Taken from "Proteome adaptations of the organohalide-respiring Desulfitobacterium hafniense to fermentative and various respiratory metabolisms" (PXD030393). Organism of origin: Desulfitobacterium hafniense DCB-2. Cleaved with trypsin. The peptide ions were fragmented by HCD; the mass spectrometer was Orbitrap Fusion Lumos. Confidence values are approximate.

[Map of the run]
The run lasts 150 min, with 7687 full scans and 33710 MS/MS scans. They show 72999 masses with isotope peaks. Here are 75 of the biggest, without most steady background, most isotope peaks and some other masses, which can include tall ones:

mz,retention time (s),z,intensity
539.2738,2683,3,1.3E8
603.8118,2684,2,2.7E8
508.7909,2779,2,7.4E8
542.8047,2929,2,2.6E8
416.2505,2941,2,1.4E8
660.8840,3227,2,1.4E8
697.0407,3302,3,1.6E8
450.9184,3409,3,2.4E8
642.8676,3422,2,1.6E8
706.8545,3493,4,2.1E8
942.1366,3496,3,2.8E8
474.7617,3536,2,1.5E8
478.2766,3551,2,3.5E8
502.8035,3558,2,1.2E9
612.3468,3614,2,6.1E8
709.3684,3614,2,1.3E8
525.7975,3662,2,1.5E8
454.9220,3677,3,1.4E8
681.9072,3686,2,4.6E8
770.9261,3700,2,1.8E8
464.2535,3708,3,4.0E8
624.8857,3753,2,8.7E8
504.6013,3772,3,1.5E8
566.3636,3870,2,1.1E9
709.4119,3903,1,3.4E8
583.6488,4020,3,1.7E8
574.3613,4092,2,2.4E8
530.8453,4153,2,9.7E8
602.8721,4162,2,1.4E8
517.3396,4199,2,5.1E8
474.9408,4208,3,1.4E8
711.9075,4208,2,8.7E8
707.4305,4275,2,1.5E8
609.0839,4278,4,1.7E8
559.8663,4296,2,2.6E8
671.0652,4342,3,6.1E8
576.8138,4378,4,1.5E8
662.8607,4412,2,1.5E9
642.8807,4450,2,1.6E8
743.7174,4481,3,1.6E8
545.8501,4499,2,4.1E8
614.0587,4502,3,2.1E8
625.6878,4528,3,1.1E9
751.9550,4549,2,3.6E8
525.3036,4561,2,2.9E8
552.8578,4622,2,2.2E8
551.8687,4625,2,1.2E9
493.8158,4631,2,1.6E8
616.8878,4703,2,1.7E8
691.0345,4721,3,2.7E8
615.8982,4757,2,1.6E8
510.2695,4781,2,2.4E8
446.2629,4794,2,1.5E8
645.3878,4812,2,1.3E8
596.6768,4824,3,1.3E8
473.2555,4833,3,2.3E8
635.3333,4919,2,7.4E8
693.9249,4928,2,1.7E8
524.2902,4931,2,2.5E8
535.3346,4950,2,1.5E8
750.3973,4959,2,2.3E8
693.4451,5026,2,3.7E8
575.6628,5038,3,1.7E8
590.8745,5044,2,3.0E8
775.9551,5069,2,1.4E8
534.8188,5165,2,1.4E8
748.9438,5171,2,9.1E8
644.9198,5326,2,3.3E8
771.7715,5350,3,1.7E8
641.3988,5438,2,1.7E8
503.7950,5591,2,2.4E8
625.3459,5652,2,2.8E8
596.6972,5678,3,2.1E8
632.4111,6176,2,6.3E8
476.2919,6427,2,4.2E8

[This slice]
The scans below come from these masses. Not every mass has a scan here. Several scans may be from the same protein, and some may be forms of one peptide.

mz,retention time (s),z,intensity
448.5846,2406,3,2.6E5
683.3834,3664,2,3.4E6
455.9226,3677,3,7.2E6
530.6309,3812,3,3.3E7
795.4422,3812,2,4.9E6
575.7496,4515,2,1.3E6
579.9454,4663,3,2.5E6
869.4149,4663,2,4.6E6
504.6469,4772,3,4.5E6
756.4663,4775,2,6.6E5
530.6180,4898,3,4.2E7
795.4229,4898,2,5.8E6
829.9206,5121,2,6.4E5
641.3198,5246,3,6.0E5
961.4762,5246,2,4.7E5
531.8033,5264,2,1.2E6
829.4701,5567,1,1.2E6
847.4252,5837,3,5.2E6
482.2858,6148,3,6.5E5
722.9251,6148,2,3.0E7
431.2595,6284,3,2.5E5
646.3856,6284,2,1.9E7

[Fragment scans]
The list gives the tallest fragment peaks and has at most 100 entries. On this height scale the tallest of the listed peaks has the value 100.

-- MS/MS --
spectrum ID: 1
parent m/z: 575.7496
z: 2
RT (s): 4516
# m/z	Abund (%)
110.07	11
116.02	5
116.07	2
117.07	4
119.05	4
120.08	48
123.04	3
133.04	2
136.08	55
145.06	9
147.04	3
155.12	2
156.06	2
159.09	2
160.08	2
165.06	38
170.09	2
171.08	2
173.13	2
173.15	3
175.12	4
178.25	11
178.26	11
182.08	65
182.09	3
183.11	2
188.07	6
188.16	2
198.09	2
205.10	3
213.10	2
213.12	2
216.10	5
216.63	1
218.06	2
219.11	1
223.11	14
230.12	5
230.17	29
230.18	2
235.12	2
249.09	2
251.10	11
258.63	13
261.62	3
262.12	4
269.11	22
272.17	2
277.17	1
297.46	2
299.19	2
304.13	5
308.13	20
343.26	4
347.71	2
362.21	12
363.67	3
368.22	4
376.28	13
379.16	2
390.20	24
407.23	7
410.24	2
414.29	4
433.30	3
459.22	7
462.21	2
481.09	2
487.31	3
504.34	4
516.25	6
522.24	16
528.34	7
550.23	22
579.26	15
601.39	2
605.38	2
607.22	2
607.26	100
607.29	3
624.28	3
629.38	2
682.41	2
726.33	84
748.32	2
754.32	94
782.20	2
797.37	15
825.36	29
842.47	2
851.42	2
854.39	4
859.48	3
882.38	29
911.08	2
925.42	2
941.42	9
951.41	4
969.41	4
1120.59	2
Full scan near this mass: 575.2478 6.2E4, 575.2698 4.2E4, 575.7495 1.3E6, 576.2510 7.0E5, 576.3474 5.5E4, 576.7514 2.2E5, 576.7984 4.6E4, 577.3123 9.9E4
Proposed sequence: [TMT6plex]-C[Carbamidomethyl]C[Carbamidomethyl]GFAGSY
Chance of being right: 0.99
Annotated peaks: 117.07 internal-GS-CO, 120.08 immonium F, 133.04 immonium C(cam), 136.08 immonium Y, 145.06 internal-GS, 182.08 y1, 198.09 internal-AGS-H2O, 205.10 internal-GF, 216.10 internal-AGS, 218.06 internal-C[Carbamidomethyl]G, 219.11 internal-FA, 230.17 cleaved tag, 251.10 y2-H2O, 269.11 y2, 308.13 y3-H2O, 362.21 a1, 379.16 y4-H2O, 390.20 b1, 522.24 a2, 550.23 b2, 579.26 a3, 607.26 b3, 726.33 a4, 754.32 b4, 797.37 a5, 825.36 b5, 854.39 a6, 882.38 b6, 941.42 a7, 951.41 b7-H2O, 969.41 b7

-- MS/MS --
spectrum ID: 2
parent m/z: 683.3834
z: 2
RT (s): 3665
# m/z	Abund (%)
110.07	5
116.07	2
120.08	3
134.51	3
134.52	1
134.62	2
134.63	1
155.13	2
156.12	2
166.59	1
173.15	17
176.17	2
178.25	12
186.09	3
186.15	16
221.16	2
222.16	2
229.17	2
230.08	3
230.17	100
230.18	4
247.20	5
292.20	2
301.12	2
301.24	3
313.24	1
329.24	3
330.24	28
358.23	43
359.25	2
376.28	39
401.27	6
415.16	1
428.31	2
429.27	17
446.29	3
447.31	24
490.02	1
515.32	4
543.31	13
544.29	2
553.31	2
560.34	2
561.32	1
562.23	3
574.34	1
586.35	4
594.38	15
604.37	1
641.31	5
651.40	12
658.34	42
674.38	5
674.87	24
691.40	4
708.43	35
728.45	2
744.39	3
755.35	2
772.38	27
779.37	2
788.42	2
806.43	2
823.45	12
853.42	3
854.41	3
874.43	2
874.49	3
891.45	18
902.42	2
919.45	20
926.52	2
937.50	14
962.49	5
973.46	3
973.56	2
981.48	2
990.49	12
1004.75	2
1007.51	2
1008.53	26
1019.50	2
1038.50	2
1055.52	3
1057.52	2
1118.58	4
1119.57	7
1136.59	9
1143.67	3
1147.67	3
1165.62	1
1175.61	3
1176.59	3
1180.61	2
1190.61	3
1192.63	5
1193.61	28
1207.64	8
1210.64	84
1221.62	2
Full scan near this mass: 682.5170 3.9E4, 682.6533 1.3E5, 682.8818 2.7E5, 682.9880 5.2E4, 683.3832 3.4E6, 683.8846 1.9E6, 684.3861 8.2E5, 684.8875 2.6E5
Proposed sequence: [TMT6plex]-QANDNFAK[TMT6plex]
Chance of being right: 0.99
Annotated peaks: 120.08 immonium F, 186.09 internal-AN, 230.08 internal-ND, 230.17 cleaved tag, 301.12 internal-AND, 330.24 a1, 358.23 b1, 359.25 y1-NH3, 376.28 y1, 401.27 a2, 415.16 internal-ANDN, 429.27 b2, 447.31 y2, 515.32 a3, 543.31 b3, 594.38 y3, 641.31 b4-NH3, 658.34 b4, 674.38 precursor-H2O^2, 674.87 precursor-NH3^2, 691.40 y4-NH3, 708.43 y4, 744.39 a5, 755.35 b5-NH3, 772.38 b5, 806.43 y5-NH3, 823.45 y5, 891.45 a6, 902.42 b6-NH3, 919.45 b6, 937.50 y6, 962.49 a7, 973.46 b7-NH3, 990.49 b7, 1008.53 y7

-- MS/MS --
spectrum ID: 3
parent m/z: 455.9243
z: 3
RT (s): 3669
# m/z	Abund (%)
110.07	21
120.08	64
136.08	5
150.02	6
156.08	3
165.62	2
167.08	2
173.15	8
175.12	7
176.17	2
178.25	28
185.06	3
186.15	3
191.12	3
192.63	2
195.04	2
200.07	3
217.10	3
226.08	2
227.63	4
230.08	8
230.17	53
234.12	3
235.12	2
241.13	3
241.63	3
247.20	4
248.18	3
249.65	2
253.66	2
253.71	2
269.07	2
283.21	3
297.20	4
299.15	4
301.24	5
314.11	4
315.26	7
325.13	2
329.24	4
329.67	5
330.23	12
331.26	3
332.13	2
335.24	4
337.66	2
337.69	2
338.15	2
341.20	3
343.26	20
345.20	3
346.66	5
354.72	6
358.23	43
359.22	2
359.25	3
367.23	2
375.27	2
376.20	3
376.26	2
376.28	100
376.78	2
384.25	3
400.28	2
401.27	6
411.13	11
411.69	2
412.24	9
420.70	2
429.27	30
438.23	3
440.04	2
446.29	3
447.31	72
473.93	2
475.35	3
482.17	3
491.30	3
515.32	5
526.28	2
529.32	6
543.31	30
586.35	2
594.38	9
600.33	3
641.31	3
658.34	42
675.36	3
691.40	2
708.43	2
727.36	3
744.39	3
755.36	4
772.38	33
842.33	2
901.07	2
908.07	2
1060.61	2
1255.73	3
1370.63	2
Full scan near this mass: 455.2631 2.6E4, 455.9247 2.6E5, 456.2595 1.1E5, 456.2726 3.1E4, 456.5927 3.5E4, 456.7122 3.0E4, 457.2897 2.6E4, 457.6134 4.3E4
The same neutral mass as scan 2, in a different charge state and at about the same time. Shared peaks include scan 2's b2, b3, b4, b5, y1, y2, y3 and y4.
Proposed sequence: [TMT6plex]-QANDNFAK[TMT6plex]
Chance of being right: 0.99
Annotated peaks: 120.08 immonium F, 230.08 internal-ND, 230.17 cleaved tag, 330.23 a1, 354.72 y4^2, 358.23 b1, 359.25 y1-NH3, 376.28 y1, 401.27 a2, 412.24 b2-NH3, 429.27 b2, 447.31 y2, 515.32 a3, 526.28 b3-NH3, 543.31 b3, 594.38 y3, 641.31 b4-NH3, 658.34 b4, 691.40 y4-NH3, 708.43 y4, 744.39 a5, 755.36 b5-NH3, 772.38 b5

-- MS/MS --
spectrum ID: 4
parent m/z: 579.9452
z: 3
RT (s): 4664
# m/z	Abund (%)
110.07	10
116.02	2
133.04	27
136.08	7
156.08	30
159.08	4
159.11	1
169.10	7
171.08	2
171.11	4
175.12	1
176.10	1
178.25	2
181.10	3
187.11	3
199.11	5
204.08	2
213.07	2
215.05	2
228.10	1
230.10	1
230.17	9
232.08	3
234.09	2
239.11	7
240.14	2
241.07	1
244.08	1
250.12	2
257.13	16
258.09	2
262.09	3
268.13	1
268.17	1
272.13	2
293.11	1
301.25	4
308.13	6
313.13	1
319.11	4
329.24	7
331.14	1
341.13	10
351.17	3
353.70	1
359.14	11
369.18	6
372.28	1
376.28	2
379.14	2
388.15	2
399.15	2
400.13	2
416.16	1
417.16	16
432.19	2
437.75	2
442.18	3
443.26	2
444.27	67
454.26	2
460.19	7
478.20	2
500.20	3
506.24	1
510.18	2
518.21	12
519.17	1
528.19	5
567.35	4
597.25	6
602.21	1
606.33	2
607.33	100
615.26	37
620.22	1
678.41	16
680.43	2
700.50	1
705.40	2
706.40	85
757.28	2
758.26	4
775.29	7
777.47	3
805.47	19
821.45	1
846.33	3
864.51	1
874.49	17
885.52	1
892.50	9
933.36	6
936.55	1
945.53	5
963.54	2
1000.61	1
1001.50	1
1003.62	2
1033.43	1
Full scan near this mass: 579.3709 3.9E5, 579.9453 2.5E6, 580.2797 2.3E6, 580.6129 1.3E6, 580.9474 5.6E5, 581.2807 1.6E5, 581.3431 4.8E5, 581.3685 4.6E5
Proposed sequence: [TMT6plex]-VDYVVSAC[Carbamidomethyl]PTC[Carbamidomethyl]TH
Chance of being right: 0.99
Annotated peaks: 110.07 immonium H, 133.04 immonium C(cam), 136.08 immonium Y, 156.08 y1, 159.08 internal-SA, 159.11 internal-VS-CO, 169.10 internal-VS-H2O, 171.11 internal-PT-CO, 181.10 internal-PT-H2O, 187.11 internal-VS, 199.11 internal-PT, 204.08 internal-AC[Carbamidomethyl]-CO, 230.10 internal-C[Carbamidomethyl]P-CO, 230.17 cleaved tag, 232.08 internal-AC[Carbamidomethyl], 234.09 internal-TC[Carbamidomethyl]-CO, 239.11 y2-H2O, 244.08 internal-TC[Carbamidomethyl]-H2O, 257.13 y2, 258.09 internal-C[Carbamidomethyl]P, 262.09 internal-TC[Carbamidomethyl], 301.25 a1, 308.13 y5^2, 319.11 internal-SAC[Carbamidomethyl], 329.24 b1, 341.13 internal-C[Carbamidomethyl]PT-H2O, 359.14 internal-C[Carbamidomethyl]PT, 379.14 y6-H2O^2, 388.15 y6^2, 399.15 y3-H2O, 416.16 internal-SAC[Carbamidomethyl]P, 417.16 y3, 432.19 y11^3, 444.27 b2, 460.19 internal-PTC[Carbamidomethyl]T, 500.20 y4-H2O, 518.21 y4, 519.17 internal-C[Carbamidomethyl]PTC[Carbamidomethyl], 597.25 y5-H2O, 607.33 b3, 615.26 y5, 678.41 a4, 706.40 b4, 757.28 y6-H2O, 775.29 y6, 777.47 a5, 805.47 b5, 846.33 y7, 864.51 a6, 874.49 b6-H2O, 892.50 b6, 933.36 y8, 945.53 b7-H2O, 963.54 b7

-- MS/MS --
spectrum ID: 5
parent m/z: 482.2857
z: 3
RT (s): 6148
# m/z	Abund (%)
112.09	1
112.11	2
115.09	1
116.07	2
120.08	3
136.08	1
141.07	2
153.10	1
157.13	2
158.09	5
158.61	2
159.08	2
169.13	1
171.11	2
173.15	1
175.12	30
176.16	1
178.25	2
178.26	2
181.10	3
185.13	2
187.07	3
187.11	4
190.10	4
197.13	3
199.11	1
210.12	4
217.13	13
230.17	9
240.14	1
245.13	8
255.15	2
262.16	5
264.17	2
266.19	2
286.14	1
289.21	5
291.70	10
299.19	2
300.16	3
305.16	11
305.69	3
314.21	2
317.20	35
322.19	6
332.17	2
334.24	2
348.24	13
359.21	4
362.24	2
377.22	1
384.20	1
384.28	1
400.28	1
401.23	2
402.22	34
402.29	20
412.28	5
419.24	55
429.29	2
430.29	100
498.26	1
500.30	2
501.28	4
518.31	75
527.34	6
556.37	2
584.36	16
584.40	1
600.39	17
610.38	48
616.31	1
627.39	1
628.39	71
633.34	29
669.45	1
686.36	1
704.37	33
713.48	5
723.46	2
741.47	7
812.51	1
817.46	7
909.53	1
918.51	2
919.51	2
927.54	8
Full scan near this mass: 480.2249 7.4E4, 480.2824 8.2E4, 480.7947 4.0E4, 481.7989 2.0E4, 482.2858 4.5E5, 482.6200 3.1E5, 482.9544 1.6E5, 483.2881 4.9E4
Proposed sequence: [TMT6plex]-SLPTIADVPFR
Chance of being right: 0.99
Annotated peaks: 112.09 immonium R-NH3, 120.08 immonium F, 157.13 internal-IA-CO, 158.09 y1-NH3, 159.08 internal-AD-CO, 169.13 internal-VP-CO, 171.11 internal-PT-CO, 175.12 y1, 181.10 internal-PT-H2O, 185.13 internal-IA, 187.07 internal-AD, 197.13 internal-VP, 199.11 internal-PT, 210.12 y3^2, 217.13 internal-PF-CO, 230.17 cleaved tag, 245.13 internal-PF, 286.14 internal-ADV, 289.21 a1, 300.16 internal-IAD, 305.16 y2-NH3, 317.20 b1, 322.19 y2, 401.23 y3-H2O, 402.22 y3-NH3, 402.29 a2, 412.28 b2-H2O, 419.24 y3, 430.29 b2, 498.26 internal-PTIAD, 500.30 y4-H2O, 501.28 y4-NH3, 518.31 y4, 527.34 b3, 600.39 a4, 610.38 b4-H2O, 616.31 y5-NH3, 628.39 b4, 633.34 y5, 686.36 y6-H2O, 704.37 y6, 713.48 a5, 723.46 b5-H2O, 741.47 b5, 812.51 b6, 817.46 y7, 909.53 b7-H2O, 918.51 y8, 927.54 b7

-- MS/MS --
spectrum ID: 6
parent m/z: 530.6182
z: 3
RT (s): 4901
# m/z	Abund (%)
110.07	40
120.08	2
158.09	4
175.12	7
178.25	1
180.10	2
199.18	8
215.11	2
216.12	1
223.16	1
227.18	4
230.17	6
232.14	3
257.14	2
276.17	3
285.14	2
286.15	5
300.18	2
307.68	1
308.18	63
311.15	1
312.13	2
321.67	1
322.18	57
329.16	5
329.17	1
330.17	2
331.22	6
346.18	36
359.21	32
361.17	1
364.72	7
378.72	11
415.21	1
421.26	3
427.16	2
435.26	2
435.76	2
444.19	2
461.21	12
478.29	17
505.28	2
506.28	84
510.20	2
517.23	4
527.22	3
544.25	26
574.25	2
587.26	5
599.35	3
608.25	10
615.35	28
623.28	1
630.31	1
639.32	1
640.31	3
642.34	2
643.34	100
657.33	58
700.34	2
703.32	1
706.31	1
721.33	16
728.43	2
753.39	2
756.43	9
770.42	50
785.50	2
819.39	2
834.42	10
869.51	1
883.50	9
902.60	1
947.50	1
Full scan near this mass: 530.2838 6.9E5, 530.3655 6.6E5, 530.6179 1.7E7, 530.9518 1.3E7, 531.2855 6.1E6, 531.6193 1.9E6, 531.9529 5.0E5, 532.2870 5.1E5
Proposed sequence: [TMT6plex]-EFHIILM[Oxidation]DNGR
Chance of being right: 0.99
Annotated peaks: 110.07 immonium H, 120.08 immonium F, 158.09 y1-NH3, 175.12 y1, 199.18 internal-II-CO, 215.11 y2-NH3, 227.18 internal-II, 230.17 cleaved tag, 232.14 y2, 257.14 internal-FH-CO, 285.14 internal-FH, 322.18 b3^2, 329.16 y3-NH3, 329.17 y6-CH4SO^2, 331.22 a1, 346.18 y3, 359.21 b1, 361.17 y6^2, 378.72 b4^2, 435.26 b5^2, 435.76 b5^2 iso1, 444.19 y4-NH3, 461.21 y4, 478.29 a2, 506.28 b2, 544.25 y5-CH4SO, 608.25 y5, 615.35 a3, 643.34 b3, 657.33 y6-CH4SO, 703.32 y6-H2O, 721.33 y6, 728.43 a4, 756.43 b4, 770.42 y7-CH4SO, 834.42 y7, 869.51 b5, 883.50 y8-CH4SO, 947.50 y8

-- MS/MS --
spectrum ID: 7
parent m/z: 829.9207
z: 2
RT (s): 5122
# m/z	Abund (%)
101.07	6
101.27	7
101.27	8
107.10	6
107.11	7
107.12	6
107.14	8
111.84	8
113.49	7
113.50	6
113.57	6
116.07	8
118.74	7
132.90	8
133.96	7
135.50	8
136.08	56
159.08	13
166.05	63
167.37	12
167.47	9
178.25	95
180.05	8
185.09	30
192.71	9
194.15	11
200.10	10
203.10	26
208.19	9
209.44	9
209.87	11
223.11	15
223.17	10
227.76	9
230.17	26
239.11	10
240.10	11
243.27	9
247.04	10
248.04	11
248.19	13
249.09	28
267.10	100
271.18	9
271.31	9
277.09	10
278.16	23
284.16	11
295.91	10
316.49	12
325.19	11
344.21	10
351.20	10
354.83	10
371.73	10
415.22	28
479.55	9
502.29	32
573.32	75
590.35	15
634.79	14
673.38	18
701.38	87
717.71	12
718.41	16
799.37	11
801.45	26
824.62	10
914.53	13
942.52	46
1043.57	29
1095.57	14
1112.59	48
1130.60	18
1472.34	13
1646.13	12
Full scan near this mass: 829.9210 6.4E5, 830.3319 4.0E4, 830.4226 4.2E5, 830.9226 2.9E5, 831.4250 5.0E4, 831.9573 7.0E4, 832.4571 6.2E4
Proposed sequence: [TMT6plex]-NGTAQQLTSYVTM[Oxidation]
Chance of being right: 0.99
Annotated peaks: 101.07 immonium Q, 136.08 immonium Y, 159.08 internal-GT, 166.05 y1, 200.10 internal-AQ, 203.10 y2-CH4SO, 230.17 cleaved tag, 249.09 y2-H2O, 267.10 y2, 344.21 b1, 502.29 b3, 573.32 b4, 673.38 a5, 701.38 b5, 914.53 a7, 942.52 b7, 1043.57 b8, 1112.59 b9-H2O, 1130.60 b9

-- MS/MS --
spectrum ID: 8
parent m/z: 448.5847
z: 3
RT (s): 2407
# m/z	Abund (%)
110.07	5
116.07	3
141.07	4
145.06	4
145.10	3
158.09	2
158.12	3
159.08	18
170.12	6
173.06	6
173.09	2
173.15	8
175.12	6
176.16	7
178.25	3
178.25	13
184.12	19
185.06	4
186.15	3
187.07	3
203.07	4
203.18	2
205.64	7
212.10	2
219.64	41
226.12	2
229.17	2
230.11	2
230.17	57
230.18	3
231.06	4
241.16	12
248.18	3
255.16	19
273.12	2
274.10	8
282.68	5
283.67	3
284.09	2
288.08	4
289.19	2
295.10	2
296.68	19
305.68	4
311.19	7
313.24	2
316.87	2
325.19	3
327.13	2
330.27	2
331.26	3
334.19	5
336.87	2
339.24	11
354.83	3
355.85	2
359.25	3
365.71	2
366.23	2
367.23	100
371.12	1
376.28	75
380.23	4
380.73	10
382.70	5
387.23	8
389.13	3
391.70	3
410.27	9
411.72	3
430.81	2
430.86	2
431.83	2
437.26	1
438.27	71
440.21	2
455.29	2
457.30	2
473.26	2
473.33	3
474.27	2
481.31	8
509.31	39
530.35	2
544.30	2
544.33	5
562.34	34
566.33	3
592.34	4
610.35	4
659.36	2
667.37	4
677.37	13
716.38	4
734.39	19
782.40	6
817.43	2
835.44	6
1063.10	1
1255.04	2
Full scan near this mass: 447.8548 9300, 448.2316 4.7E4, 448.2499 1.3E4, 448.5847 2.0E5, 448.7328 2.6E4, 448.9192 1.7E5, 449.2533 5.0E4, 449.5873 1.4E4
Proposed sequence: [TMT6plex]-HAATGDDAK[TMT6plex]
Chance of being right: 0.99
Annotated peaks: 110.07 immonium H, 141.07 internal-TG-H2O, 145.06 internal-GD-CO, 145.10 internal-AT-CO, 159.08 internal-TG, 173.06 internal-GD, 173.09 internal-AT, 184.12 b1^2, 187.07 internal-DA, 203.07 internal-DD-CO, 212.10 internal-ATG-H2O, 219.64 b2^2, 230.11 internal-ATG, 230.17 cleaved tag, 231.06 internal-DD, 255.16 b3^2, 274.10 internal-TGD, 288.08 internal-GDD, 296.68 b4-H2O^2, 305.68 b4^2, 325.19 b5-H2O^2, 334.19 b5^2, 339.24 a1, 359.25 y1-NH3, 367.23 b1, 376.28 y1, 382.70 b6-H2O^2, 389.13 internal-TGDD, 391.70 b6^2, 410.27 a2, 438.27 b2, 440.21 b7-H2O^2, 481.31 a3, 509.31 b3, 544.33 y3-H2O, 562.34 y3, 592.34 b4-H2O, 610.35 b4, 659.36 y4-H2O, 667.37 b5, 677.37 y4, 716.38 y5-H2O, 734.39 y5, 782.40 b6, 817.43 y6-H2O, 835.44 y6

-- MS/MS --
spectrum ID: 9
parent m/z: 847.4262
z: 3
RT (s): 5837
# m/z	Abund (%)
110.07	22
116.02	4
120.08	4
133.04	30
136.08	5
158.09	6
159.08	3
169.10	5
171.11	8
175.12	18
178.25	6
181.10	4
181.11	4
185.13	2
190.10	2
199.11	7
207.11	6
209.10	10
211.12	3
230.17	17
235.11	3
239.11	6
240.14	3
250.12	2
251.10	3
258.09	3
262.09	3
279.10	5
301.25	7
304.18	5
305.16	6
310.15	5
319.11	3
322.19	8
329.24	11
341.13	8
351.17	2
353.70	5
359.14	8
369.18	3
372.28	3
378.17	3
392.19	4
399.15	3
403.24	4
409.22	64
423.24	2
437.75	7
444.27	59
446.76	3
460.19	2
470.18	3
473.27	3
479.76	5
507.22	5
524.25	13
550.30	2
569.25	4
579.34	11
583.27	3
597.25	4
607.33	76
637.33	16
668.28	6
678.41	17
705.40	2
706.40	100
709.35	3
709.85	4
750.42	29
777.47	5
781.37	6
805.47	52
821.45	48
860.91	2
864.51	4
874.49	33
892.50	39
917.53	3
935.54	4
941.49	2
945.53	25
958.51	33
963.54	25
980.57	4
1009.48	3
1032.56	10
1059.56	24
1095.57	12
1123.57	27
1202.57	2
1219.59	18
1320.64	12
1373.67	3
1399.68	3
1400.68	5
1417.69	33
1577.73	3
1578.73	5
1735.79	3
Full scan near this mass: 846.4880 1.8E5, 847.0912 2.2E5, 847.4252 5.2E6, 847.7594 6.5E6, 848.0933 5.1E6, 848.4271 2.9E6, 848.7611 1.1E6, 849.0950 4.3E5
Relative to scan 4, this peptide measures about 802.44 Da heavier. The peaks in common include scan 4's b1, b2, b3, b4, b5, b6 and b7. Shifted by that mass: scan 4's y1 to 958.51 (y8 here), y2 to 1059.56 (y9 here), y3 to 1219.59 (y10 here), y4 to 1320.64 (y11 here), y5 to 1417.69 (y12 here).
Proposed sequence: [TMT6plex]-VDYVVSAC[Carbamidomethyl]PTC[Carbamidomethyl]THALIDSFR
Chance of being right: 0.99
Annotated peaks: 110.07 immonium H, 120.08 immonium F, 133.04 immonium C(cam), 136.08 immonium Y, 158.09 y1-NH3, 159.08 internal-SA, 171.11 internal-PT-CO, 175.12 y1, 181.10 internal-PT-H2O, 181.11 internal-HA-CO, 185.13 internal-AL, 199.11 internal-PT, 207.11 internal-SF-CO, 209.10 internal-HA, 211.12 internal-TH-CO, 230.17 cleaved tag, 235.11 internal-SF, 239.11 internal-TH, 251.10 internal-DY-CO, 258.09 internal-C[Carbamidomethyl]P, 262.09 internal-TC[Carbamidomethyl], 279.10 internal-DY, 301.25 a1, 304.18 y2-H2O, 305.16 y2-NH3, 310.15 internal-THA, 319.11 internal-SAC[Carbamidomethyl], 322.19 y2, 329.24 b1, 341.13 internal-C[Carbamidomethyl]PT-H2O, 359.14 internal-C[Carbamidomethyl]PT, 378.17 internal-DYV, 392.19 y3-NH3, 399.15 internal-C[Carbamidomethyl]TH, 409.22 y3, 423.24 internal-THAL, 444.27 b2, 460.19 internal-PTC[Carbamidomethyl]T, 470.18 internal-C[Carbamidomethyl]THA, 479.76 y8^2, 507.22 y4-NH3, 524.25 y4, 579.34 a3, 597.25 internal-PTC[Carbamidomethyl]TH, 607.33 b3, 637.33 y5, 668.28 internal-PTC[Carbamidomethyl]THA, 678.41 a4, 706.40 b4, 709.35 y12^2, 709.85 y12^2 iso1, 750.42 y6, 777.47 a5, 805.47 b5, 821.45 y7, 864.51 a6, 874.49 b6-H2O, 892.50 b6, 935.54 a7, 941.49 y8-NH3, 945.53 b7-H2O, 958.51 y8, 963.54 b7, 1059.56 y9, 1095.57 a8, 1123.57 b8, 1202.57 y10-NH3, 1219.59 y10, 1320.64 y11, 1399.68 y12-H2O, 1400.68 y12-NH3, 1417.69 y12, 1577.73 y13, 1578.73 y13 iso1, 1735.79 y15

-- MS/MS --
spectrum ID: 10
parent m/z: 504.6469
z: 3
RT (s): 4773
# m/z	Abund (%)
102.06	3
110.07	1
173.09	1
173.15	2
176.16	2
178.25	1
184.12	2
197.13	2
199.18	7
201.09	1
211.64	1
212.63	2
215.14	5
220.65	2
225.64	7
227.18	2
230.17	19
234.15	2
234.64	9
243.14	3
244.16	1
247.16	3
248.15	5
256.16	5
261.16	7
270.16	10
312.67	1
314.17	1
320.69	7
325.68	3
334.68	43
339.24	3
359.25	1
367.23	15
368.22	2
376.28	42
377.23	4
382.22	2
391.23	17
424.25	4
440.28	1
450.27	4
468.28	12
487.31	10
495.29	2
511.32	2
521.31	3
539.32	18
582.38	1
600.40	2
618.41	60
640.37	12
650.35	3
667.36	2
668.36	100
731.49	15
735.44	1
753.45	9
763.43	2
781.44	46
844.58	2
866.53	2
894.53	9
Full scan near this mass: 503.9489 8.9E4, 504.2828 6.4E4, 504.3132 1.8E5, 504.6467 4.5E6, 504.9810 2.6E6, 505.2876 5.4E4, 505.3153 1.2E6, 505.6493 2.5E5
Proposed sequence: [TMT6plex]-HTAELLLEK[TMT6plex]
Chance of being right: 0.99
Annotated peaks: 102.06 immonium E, 110.07 immonium H, 173.09 internal-TA, 184.12 b1^2, 199.18 internal-LL-CO, 201.09 internal-AE, 215.14 internal-EL-CO, 225.64 b2-H2O^2, 227.18 internal-LL, 230.17 cleaved tag, 234.64 b2^2, 243.14 internal-EL, 244.16 y2-H2O^2, 261.16 b3-H2O^2, 270.16 b3^2, 314.17 internal-AEL, 325.68 b4-H2O^2, 334.68 b4^2, 339.24 a1, 359.25 y1-NH3, 367.23 b1, 376.28 y1, 382.22 b5-H2O^2, 391.23 b5^2, 440.28 a2, 450.27 b2-H2O, 468.28 b2, 487.31 y6^2, 511.32 a3, 521.31 b3-H2O, 539.32 b3, 600.40 y3-H2O, 618.41 y3, 640.37 a4, 650.35 b4-H2O, 668.36 b4, 731.49 y4, 753.45 a5, 763.43 b5-H2O, 781.44 b5, 844.58 y5, 866.53 a6, 894.53 b6

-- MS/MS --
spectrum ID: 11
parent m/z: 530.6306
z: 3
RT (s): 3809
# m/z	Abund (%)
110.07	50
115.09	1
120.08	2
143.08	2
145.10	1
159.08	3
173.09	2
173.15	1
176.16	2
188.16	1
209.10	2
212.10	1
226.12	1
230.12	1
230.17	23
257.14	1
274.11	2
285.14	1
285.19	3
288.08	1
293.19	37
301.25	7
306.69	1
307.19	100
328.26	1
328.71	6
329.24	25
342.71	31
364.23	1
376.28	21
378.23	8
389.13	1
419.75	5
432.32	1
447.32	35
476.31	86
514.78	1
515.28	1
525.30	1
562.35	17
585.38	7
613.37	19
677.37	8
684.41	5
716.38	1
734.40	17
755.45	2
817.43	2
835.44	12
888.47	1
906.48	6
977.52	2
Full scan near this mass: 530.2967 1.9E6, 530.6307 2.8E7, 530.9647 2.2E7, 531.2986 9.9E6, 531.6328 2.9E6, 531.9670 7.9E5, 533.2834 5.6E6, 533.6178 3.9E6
Compared with scan 8, the neutral mass is about 246.14 Da heavier. The peaks in common include scan 8's y1, y3, y4, y5 and y6. Moved by the same mass, divided by the ion's charge: scan 8's b1 to 613.37 (b3 here), b1^2 to 307.19 (b3^2 here), b2 to 684.41 (b4 here), b2^2 to 342.71 (b4^2 here), b3 to 755.45 (b5 here).
Proposed sequence: [TMT6plex]-VFHAATGDDAK[TMT6plex]
Chance of being right: 0.99
Annotated peaks: 110.07 immonium H, 115.09 internal-AA-CO, 120.08 immonium F, 143.08 internal-AA, 145.10 internal-AT-CO, 159.08 internal-TG, 173.09 internal-AT, 209.10 internal-HA, 212.10 internal-ATG-H2O, 230.12 internal-ATG, 230.17 cleaved tag, 257.14 internal-FH-CO, 274.11 internal-TGD, 285.14 internal-FH, 288.08 internal-GDD, 301.25 a1, 307.19 b3^2, 329.24 b1, 342.71 b4^2, 376.28 y1, 378.23 b5^2, 389.13 internal-TGDD, 419.75 b6-H2O^2, 447.32 y2, 476.31 b2, 514.78 b8^2, 515.28 b8^2 iso1, 562.35 y3, 585.38 a3, 613.37 b3, 677.37 y4, 684.41 b4, 716.38 y5-H2O, 734.40 y5, 755.45 b5, 817.43 y6-H2O, 835.44 y6, 888.47 y7-H2O, 906.48 y7, 977.52 y8

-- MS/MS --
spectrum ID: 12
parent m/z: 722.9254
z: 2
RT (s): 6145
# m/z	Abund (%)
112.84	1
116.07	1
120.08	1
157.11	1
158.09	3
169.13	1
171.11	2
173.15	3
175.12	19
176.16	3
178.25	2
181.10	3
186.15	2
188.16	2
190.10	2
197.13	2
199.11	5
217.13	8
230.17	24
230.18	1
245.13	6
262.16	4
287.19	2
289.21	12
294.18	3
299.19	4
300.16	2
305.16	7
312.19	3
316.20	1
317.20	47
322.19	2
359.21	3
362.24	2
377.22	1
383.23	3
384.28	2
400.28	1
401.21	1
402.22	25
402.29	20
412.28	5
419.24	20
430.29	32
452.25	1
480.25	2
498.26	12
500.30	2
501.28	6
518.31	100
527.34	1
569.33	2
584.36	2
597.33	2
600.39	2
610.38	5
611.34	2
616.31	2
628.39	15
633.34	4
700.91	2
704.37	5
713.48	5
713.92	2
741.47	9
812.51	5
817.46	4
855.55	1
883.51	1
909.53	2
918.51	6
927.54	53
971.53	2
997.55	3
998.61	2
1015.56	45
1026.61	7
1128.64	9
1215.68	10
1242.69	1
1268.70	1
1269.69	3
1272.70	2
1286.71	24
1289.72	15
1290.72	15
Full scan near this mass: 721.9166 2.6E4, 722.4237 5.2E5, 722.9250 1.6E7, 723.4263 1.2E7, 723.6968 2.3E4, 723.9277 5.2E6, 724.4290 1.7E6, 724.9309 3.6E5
Same neutral mass as scan 5, at another charge and at about the same time. The peaks in common include scan 5's y1, y2, y3, y4, y5, y6, y7 and y8.
Proposed sequence: [TMT6plex]-SLPTIADVPFR
Chance of being right: 0.99
Annotated peaks: 120.08 immonium F, 157.11 y1-H2O, 158.09 y1-NH3, 169.13 internal-VP-CO, 171.11 internal-PT-CO, 175.12 y1, 181.10 internal-PT-H2O, 197.13 internal-VP, 199.11 internal-PT, 217.13 internal-PF-CO, 230.17 cleaved tag, 245.13 internal-PF, 289.21 a1, 294.18 internal-LPT-H2O, 300.16 internal-IAD, 305.16 y2-NH3, 312.19 internal-LPT, 317.20 b1, 322.19 y2, 383.23 internal-PTIA, 401.21 internal-TIAD, 402.22 y3-NH3, 402.29 a2, 412.28 b2-H2O, 419.24 y3, 430.29 b2, 498.26 internal-PTIAD, 500.30 y4-H2O, 501.28 y4-NH3, 518.31 y4, 527.34 b3, 597.33 internal-PTIADV, 600.39 a4, 610.38 b4-H2O, 616.31 y5-NH3, 628.39 b4, 633.34 y5, 704.37 y6, 713.48 a5, 713.92 precursor-H2O^2, 741.47 b5, 812.51 b6, 817.46 y7, 909.53 b7-H2O, 918.51 y8, 927.54 b7, 997.55 y9-H2O, 998.61 a8, 1015.56 y9, 1026.61 b8, 1128.64 y10

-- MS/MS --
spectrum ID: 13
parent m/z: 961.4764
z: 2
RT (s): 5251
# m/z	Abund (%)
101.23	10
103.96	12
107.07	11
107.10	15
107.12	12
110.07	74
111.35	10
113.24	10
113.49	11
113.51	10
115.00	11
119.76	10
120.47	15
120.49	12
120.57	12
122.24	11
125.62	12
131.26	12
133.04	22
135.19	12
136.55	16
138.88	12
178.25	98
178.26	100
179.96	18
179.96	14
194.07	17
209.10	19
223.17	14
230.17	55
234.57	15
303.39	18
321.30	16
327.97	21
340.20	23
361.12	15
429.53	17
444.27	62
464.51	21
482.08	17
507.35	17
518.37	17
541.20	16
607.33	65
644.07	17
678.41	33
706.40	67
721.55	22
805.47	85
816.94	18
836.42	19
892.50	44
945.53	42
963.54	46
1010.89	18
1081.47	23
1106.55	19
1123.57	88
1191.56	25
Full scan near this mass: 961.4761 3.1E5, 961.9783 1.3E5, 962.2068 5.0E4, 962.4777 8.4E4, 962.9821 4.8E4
Against scan 4, this peptide measures about 184.12 Da heavier. The peaks in common include scan 4's b2, b3, b4, b5, b6 and b7. Moved by the same mass: scan 4's y1 to 340.20 (y3 here).
Proposed sequence: [TMT6plex]-VDYVVSAC[Carbamidomethyl]PTC[Carbamidomethyl]THAL
Chance of being right: 0.99
Annotated peaks: 110.07 immonium H, 133.04 immonium C(cam), 230.17 cleaved tag, 340.20 y3, 444.27 b2, 607.33 b3, 678.41 a4, 706.40 b4, 805.47 b5, 892.50 b6, 945.53 b7-H2O, 963.54 b7, 1123.57 b8

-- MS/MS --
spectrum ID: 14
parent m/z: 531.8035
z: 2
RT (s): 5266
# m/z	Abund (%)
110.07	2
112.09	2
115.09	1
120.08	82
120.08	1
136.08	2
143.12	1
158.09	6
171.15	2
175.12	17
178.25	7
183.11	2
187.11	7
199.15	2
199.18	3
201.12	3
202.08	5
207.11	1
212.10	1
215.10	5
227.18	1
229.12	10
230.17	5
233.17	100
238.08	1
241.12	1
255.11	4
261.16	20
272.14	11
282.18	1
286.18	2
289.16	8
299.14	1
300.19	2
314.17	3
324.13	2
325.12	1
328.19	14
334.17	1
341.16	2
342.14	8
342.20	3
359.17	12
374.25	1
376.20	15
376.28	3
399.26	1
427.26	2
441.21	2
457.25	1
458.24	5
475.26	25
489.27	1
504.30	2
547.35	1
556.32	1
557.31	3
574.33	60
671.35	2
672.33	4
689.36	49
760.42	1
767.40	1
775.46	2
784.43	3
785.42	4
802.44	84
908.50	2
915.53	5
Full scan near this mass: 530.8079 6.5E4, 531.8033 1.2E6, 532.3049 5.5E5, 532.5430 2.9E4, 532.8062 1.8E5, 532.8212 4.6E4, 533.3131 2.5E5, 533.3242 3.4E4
Proposed sequence: FILDVVSNR
Chance of being right: 0.99
Annotated peaks: 112.09 immonium R-NH3, 120.08 immonium F, 158.09 y1-NH3, 171.15 internal-VV-CO, 175.12 y1, 187.11 internal-VS, 199.15 internal-VV, 199.18 internal-IL-CO, 201.12 internal-LD-CO, 202.08 internal-SN, 215.10 internal-DV, 227.18 internal-IL, 229.12 internal-LD, 233.17 a2, 261.16 b2, 272.14 y2-NH3, 286.18 internal-VVS, 289.16 y2, 314.17 internal-DVV, 328.19 internal-LDV, 342.20 internal-ILD, 359.17 y3-NH3, 374.25 b3, 376.20 y3, 427.26 internal-LDVV, 457.25 y4-H2O, 458.24 y4-NH3, 475.26 y4, 489.27 b4, 556.32 y5-H2O, 557.31 y5-NH3, 574.33 y5, 671.35 y6-H2O, 672.33 y6-NH3, 689.36 y6, 784.43 y7-H2O, 785.42 y7-NH3, 802.44 y7, 915.53 y8

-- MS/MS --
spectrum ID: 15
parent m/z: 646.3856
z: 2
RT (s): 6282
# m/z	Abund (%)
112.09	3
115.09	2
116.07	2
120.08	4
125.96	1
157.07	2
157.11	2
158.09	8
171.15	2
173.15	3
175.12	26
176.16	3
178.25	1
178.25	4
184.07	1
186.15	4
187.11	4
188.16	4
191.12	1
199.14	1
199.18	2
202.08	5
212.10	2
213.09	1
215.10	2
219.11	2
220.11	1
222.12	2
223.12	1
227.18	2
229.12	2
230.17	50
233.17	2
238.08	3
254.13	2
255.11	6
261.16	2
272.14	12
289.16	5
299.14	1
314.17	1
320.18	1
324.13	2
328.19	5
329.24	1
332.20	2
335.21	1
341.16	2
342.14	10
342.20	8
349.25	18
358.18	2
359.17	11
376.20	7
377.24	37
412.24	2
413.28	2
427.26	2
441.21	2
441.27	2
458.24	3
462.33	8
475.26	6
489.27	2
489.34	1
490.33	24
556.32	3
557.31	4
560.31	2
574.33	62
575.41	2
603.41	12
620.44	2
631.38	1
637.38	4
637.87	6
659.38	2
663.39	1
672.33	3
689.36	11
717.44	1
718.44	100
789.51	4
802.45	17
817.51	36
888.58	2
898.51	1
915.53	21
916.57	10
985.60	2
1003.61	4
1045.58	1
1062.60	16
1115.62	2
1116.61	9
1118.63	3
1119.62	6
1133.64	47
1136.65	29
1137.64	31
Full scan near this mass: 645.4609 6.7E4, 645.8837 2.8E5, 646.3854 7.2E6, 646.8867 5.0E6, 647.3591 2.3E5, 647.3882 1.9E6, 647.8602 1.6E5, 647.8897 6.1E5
Relative to scan 14, this peptide measures about 229.16 Da heavier. Shared peaks include scan 14's y1, y2, y3, y4, y5, y6, y7 and y8. Shifted by that mass: that scan's b2 to 490.33, b3 to 603.41, b4 to 718.44.
Proposed sequence: [TMT6plex]-FILDVVSNR
Chance of being right: 0.99
Annotated peaks: 112.09 immonium R-NH3, 120.08 immonium F, 157.11 y1-H2O, 158.09 y1-NH3, 171.15 internal-VV-CO, 175.12 y1, 184.07 internal-SN-H2O, 187.11 internal-VS, 199.14 internal-VV, 199.18 internal-IL-CO, 202.08 internal-SN, 215.10 internal-DV, 227.18 internal-IL, 229.12 internal-LD, 230.17 cleaved tag, 272.14 y2-NH3, 289.16 y2, 314.17 internal-DVV, 328.19 internal-LDV, 342.20 internal-ILD, 349.25 a1, 358.18 y3-H2O, 359.17 y3-NH3, 376.20 y3, 377.24 b1, 427.26 internal-LDVV, 441.27 internal-ILDV, 458.24 y4-NH3, 462.33 a2, 475.26 y4, 490.33 b2, 556.32 y5-H2O, 557.31 y5-NH3, 574.33 y5, 575.41 a3, 603.41 b3, 637.38 precursor-H2O^2, 637.87 precursor-NH3^2, 672.33 y6-NH3, 689.36 y6, 718.44 b4, 789.51 a5, 802.45 y7, 817.51 b5, 888.58 a6, 898.51 y8-NH3, 915.53 y8, 916.57 b6, 985.60 b7-H2O, 1003.61 b7

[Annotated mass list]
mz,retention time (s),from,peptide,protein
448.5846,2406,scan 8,[TMT6plex]-HAATGDDAK[TMT6plex],4Fe-4S ferredoxin-type domain-containing protein (B8G045)
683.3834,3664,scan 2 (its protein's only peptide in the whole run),[TMT6plex]-QANDNFAK[TMT6plex],Probable membrane transporter protein (B8G1C6) (rests on one peptide)
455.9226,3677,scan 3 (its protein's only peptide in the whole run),[TMT6plex]-QANDNFAK[TMT6plex],Probable membrane transporter protein (B8G1C6) (rests on one peptide)
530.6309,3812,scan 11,[TMT6plex]-VFHAATGDDAK[TMT6plex],4Fe-4S ferredoxin-type domain-containing protein (B8G045)
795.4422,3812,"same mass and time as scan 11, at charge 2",[TMT6plex]-VFHAATGDDAK[TMT6plex],4Fe-4S ferredoxin-type domain-containing protein (B8G045)
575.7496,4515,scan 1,[TMT6plex]-C[Carbamidomethyl]C[Carbamidomethyl]GFAGSY,4Fe-4S ferredoxin-type domain-containing protein (B8G045)
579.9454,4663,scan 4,[TMT6plex]-VDYVVSAC[Carbamidomethyl]PTC[Carbamidomethyl]TH,4Fe-4S ferredoxin-type domain-containing protein (B8G045)
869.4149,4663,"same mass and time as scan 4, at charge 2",[TMT6plex]-VDYVVSAC[Carbamidomethyl]PTC[Carbamidomethyl]TH,4Fe-4S ferredoxin-type domain-containing protein (B8G045)
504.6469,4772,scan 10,[TMT6plex]-HTAELLLEK[TMT6plex],4Fe-4S ferredoxin-type domain-containing protein (B8G045)
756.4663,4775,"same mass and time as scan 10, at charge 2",[TMT6plex]-HTAELLLEK[TMT6plex],4Fe-4S ferredoxin-type domain-containing protein (B8G045)
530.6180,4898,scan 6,[TMT6plex]-EFHIILM[Oxidation]DNGR,4Fe-4S ferredoxin-type domain-containing protein (B8G045)
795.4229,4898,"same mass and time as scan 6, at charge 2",[TMT6plex]-EFHIILM[Oxidation]DNGR,4Fe-4S ferredoxin-type domain-containing protein (B8G045)
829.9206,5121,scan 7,[TMT6plex]-NGTAQQLTSYVTM[Oxidation],4Fe-4S ferredoxin-type domain-containing protein (B8G045)
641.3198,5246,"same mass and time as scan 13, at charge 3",[TMT6plex]-VDYVVSAC[Carbamidomethyl]PTC[Carbamidomethyl]THAL,4Fe-4S ferredoxin-type domain-containing protein (B8G045)
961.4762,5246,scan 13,[TMT6plex]-VDYVVSAC[Carbamidomethyl]PTC[Carbamidomethyl]THAL,4Fe-4S ferredoxin-type domain-containing protein (B8G045)
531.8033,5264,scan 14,FILDVVSNR,4Fe-4S ferredoxin-type domain-containing protein (B8G045)
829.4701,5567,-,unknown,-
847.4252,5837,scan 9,[TMT6plex]-VDYVVSAC[Carbamidomethyl]PTC[Carbamidomethyl]THALIDSFR,4Fe-4S ferredoxin-type domain-containing protein (B8G045)
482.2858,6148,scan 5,[TMT6plex]-SLPTIADVPFR,4Fe-4S ferredoxin-type domain-containing protein (B8G045)
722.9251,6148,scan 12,[TMT6plex]-SLPTIADVPFR,4Fe-4S ferredoxin-type domain-containing protein (B8G045)
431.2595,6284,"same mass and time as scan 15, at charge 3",[TMT6plex]-FILDVVSNR,4Fe-4S ferredoxin-type domain-containing protein (B8G045)
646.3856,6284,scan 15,[TMT6plex]-FILDVVSNR,4Fe-4S ferredoxin-type domain-containing protein (B8G045)

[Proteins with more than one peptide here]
- Scans 1, 4, 5, 6, 7, 8, 9, 10, 11, 12, 13, 14 and 15: 11 peptides of 4Fe-4S ferredoxin-type domain-containing protein (Dhaf_3083, B8G045). These scans cover residues 79-89, 256-268, 286-296, 400-408, 447-457, 542-561, 644-651 and 704-712 of its 717 residues.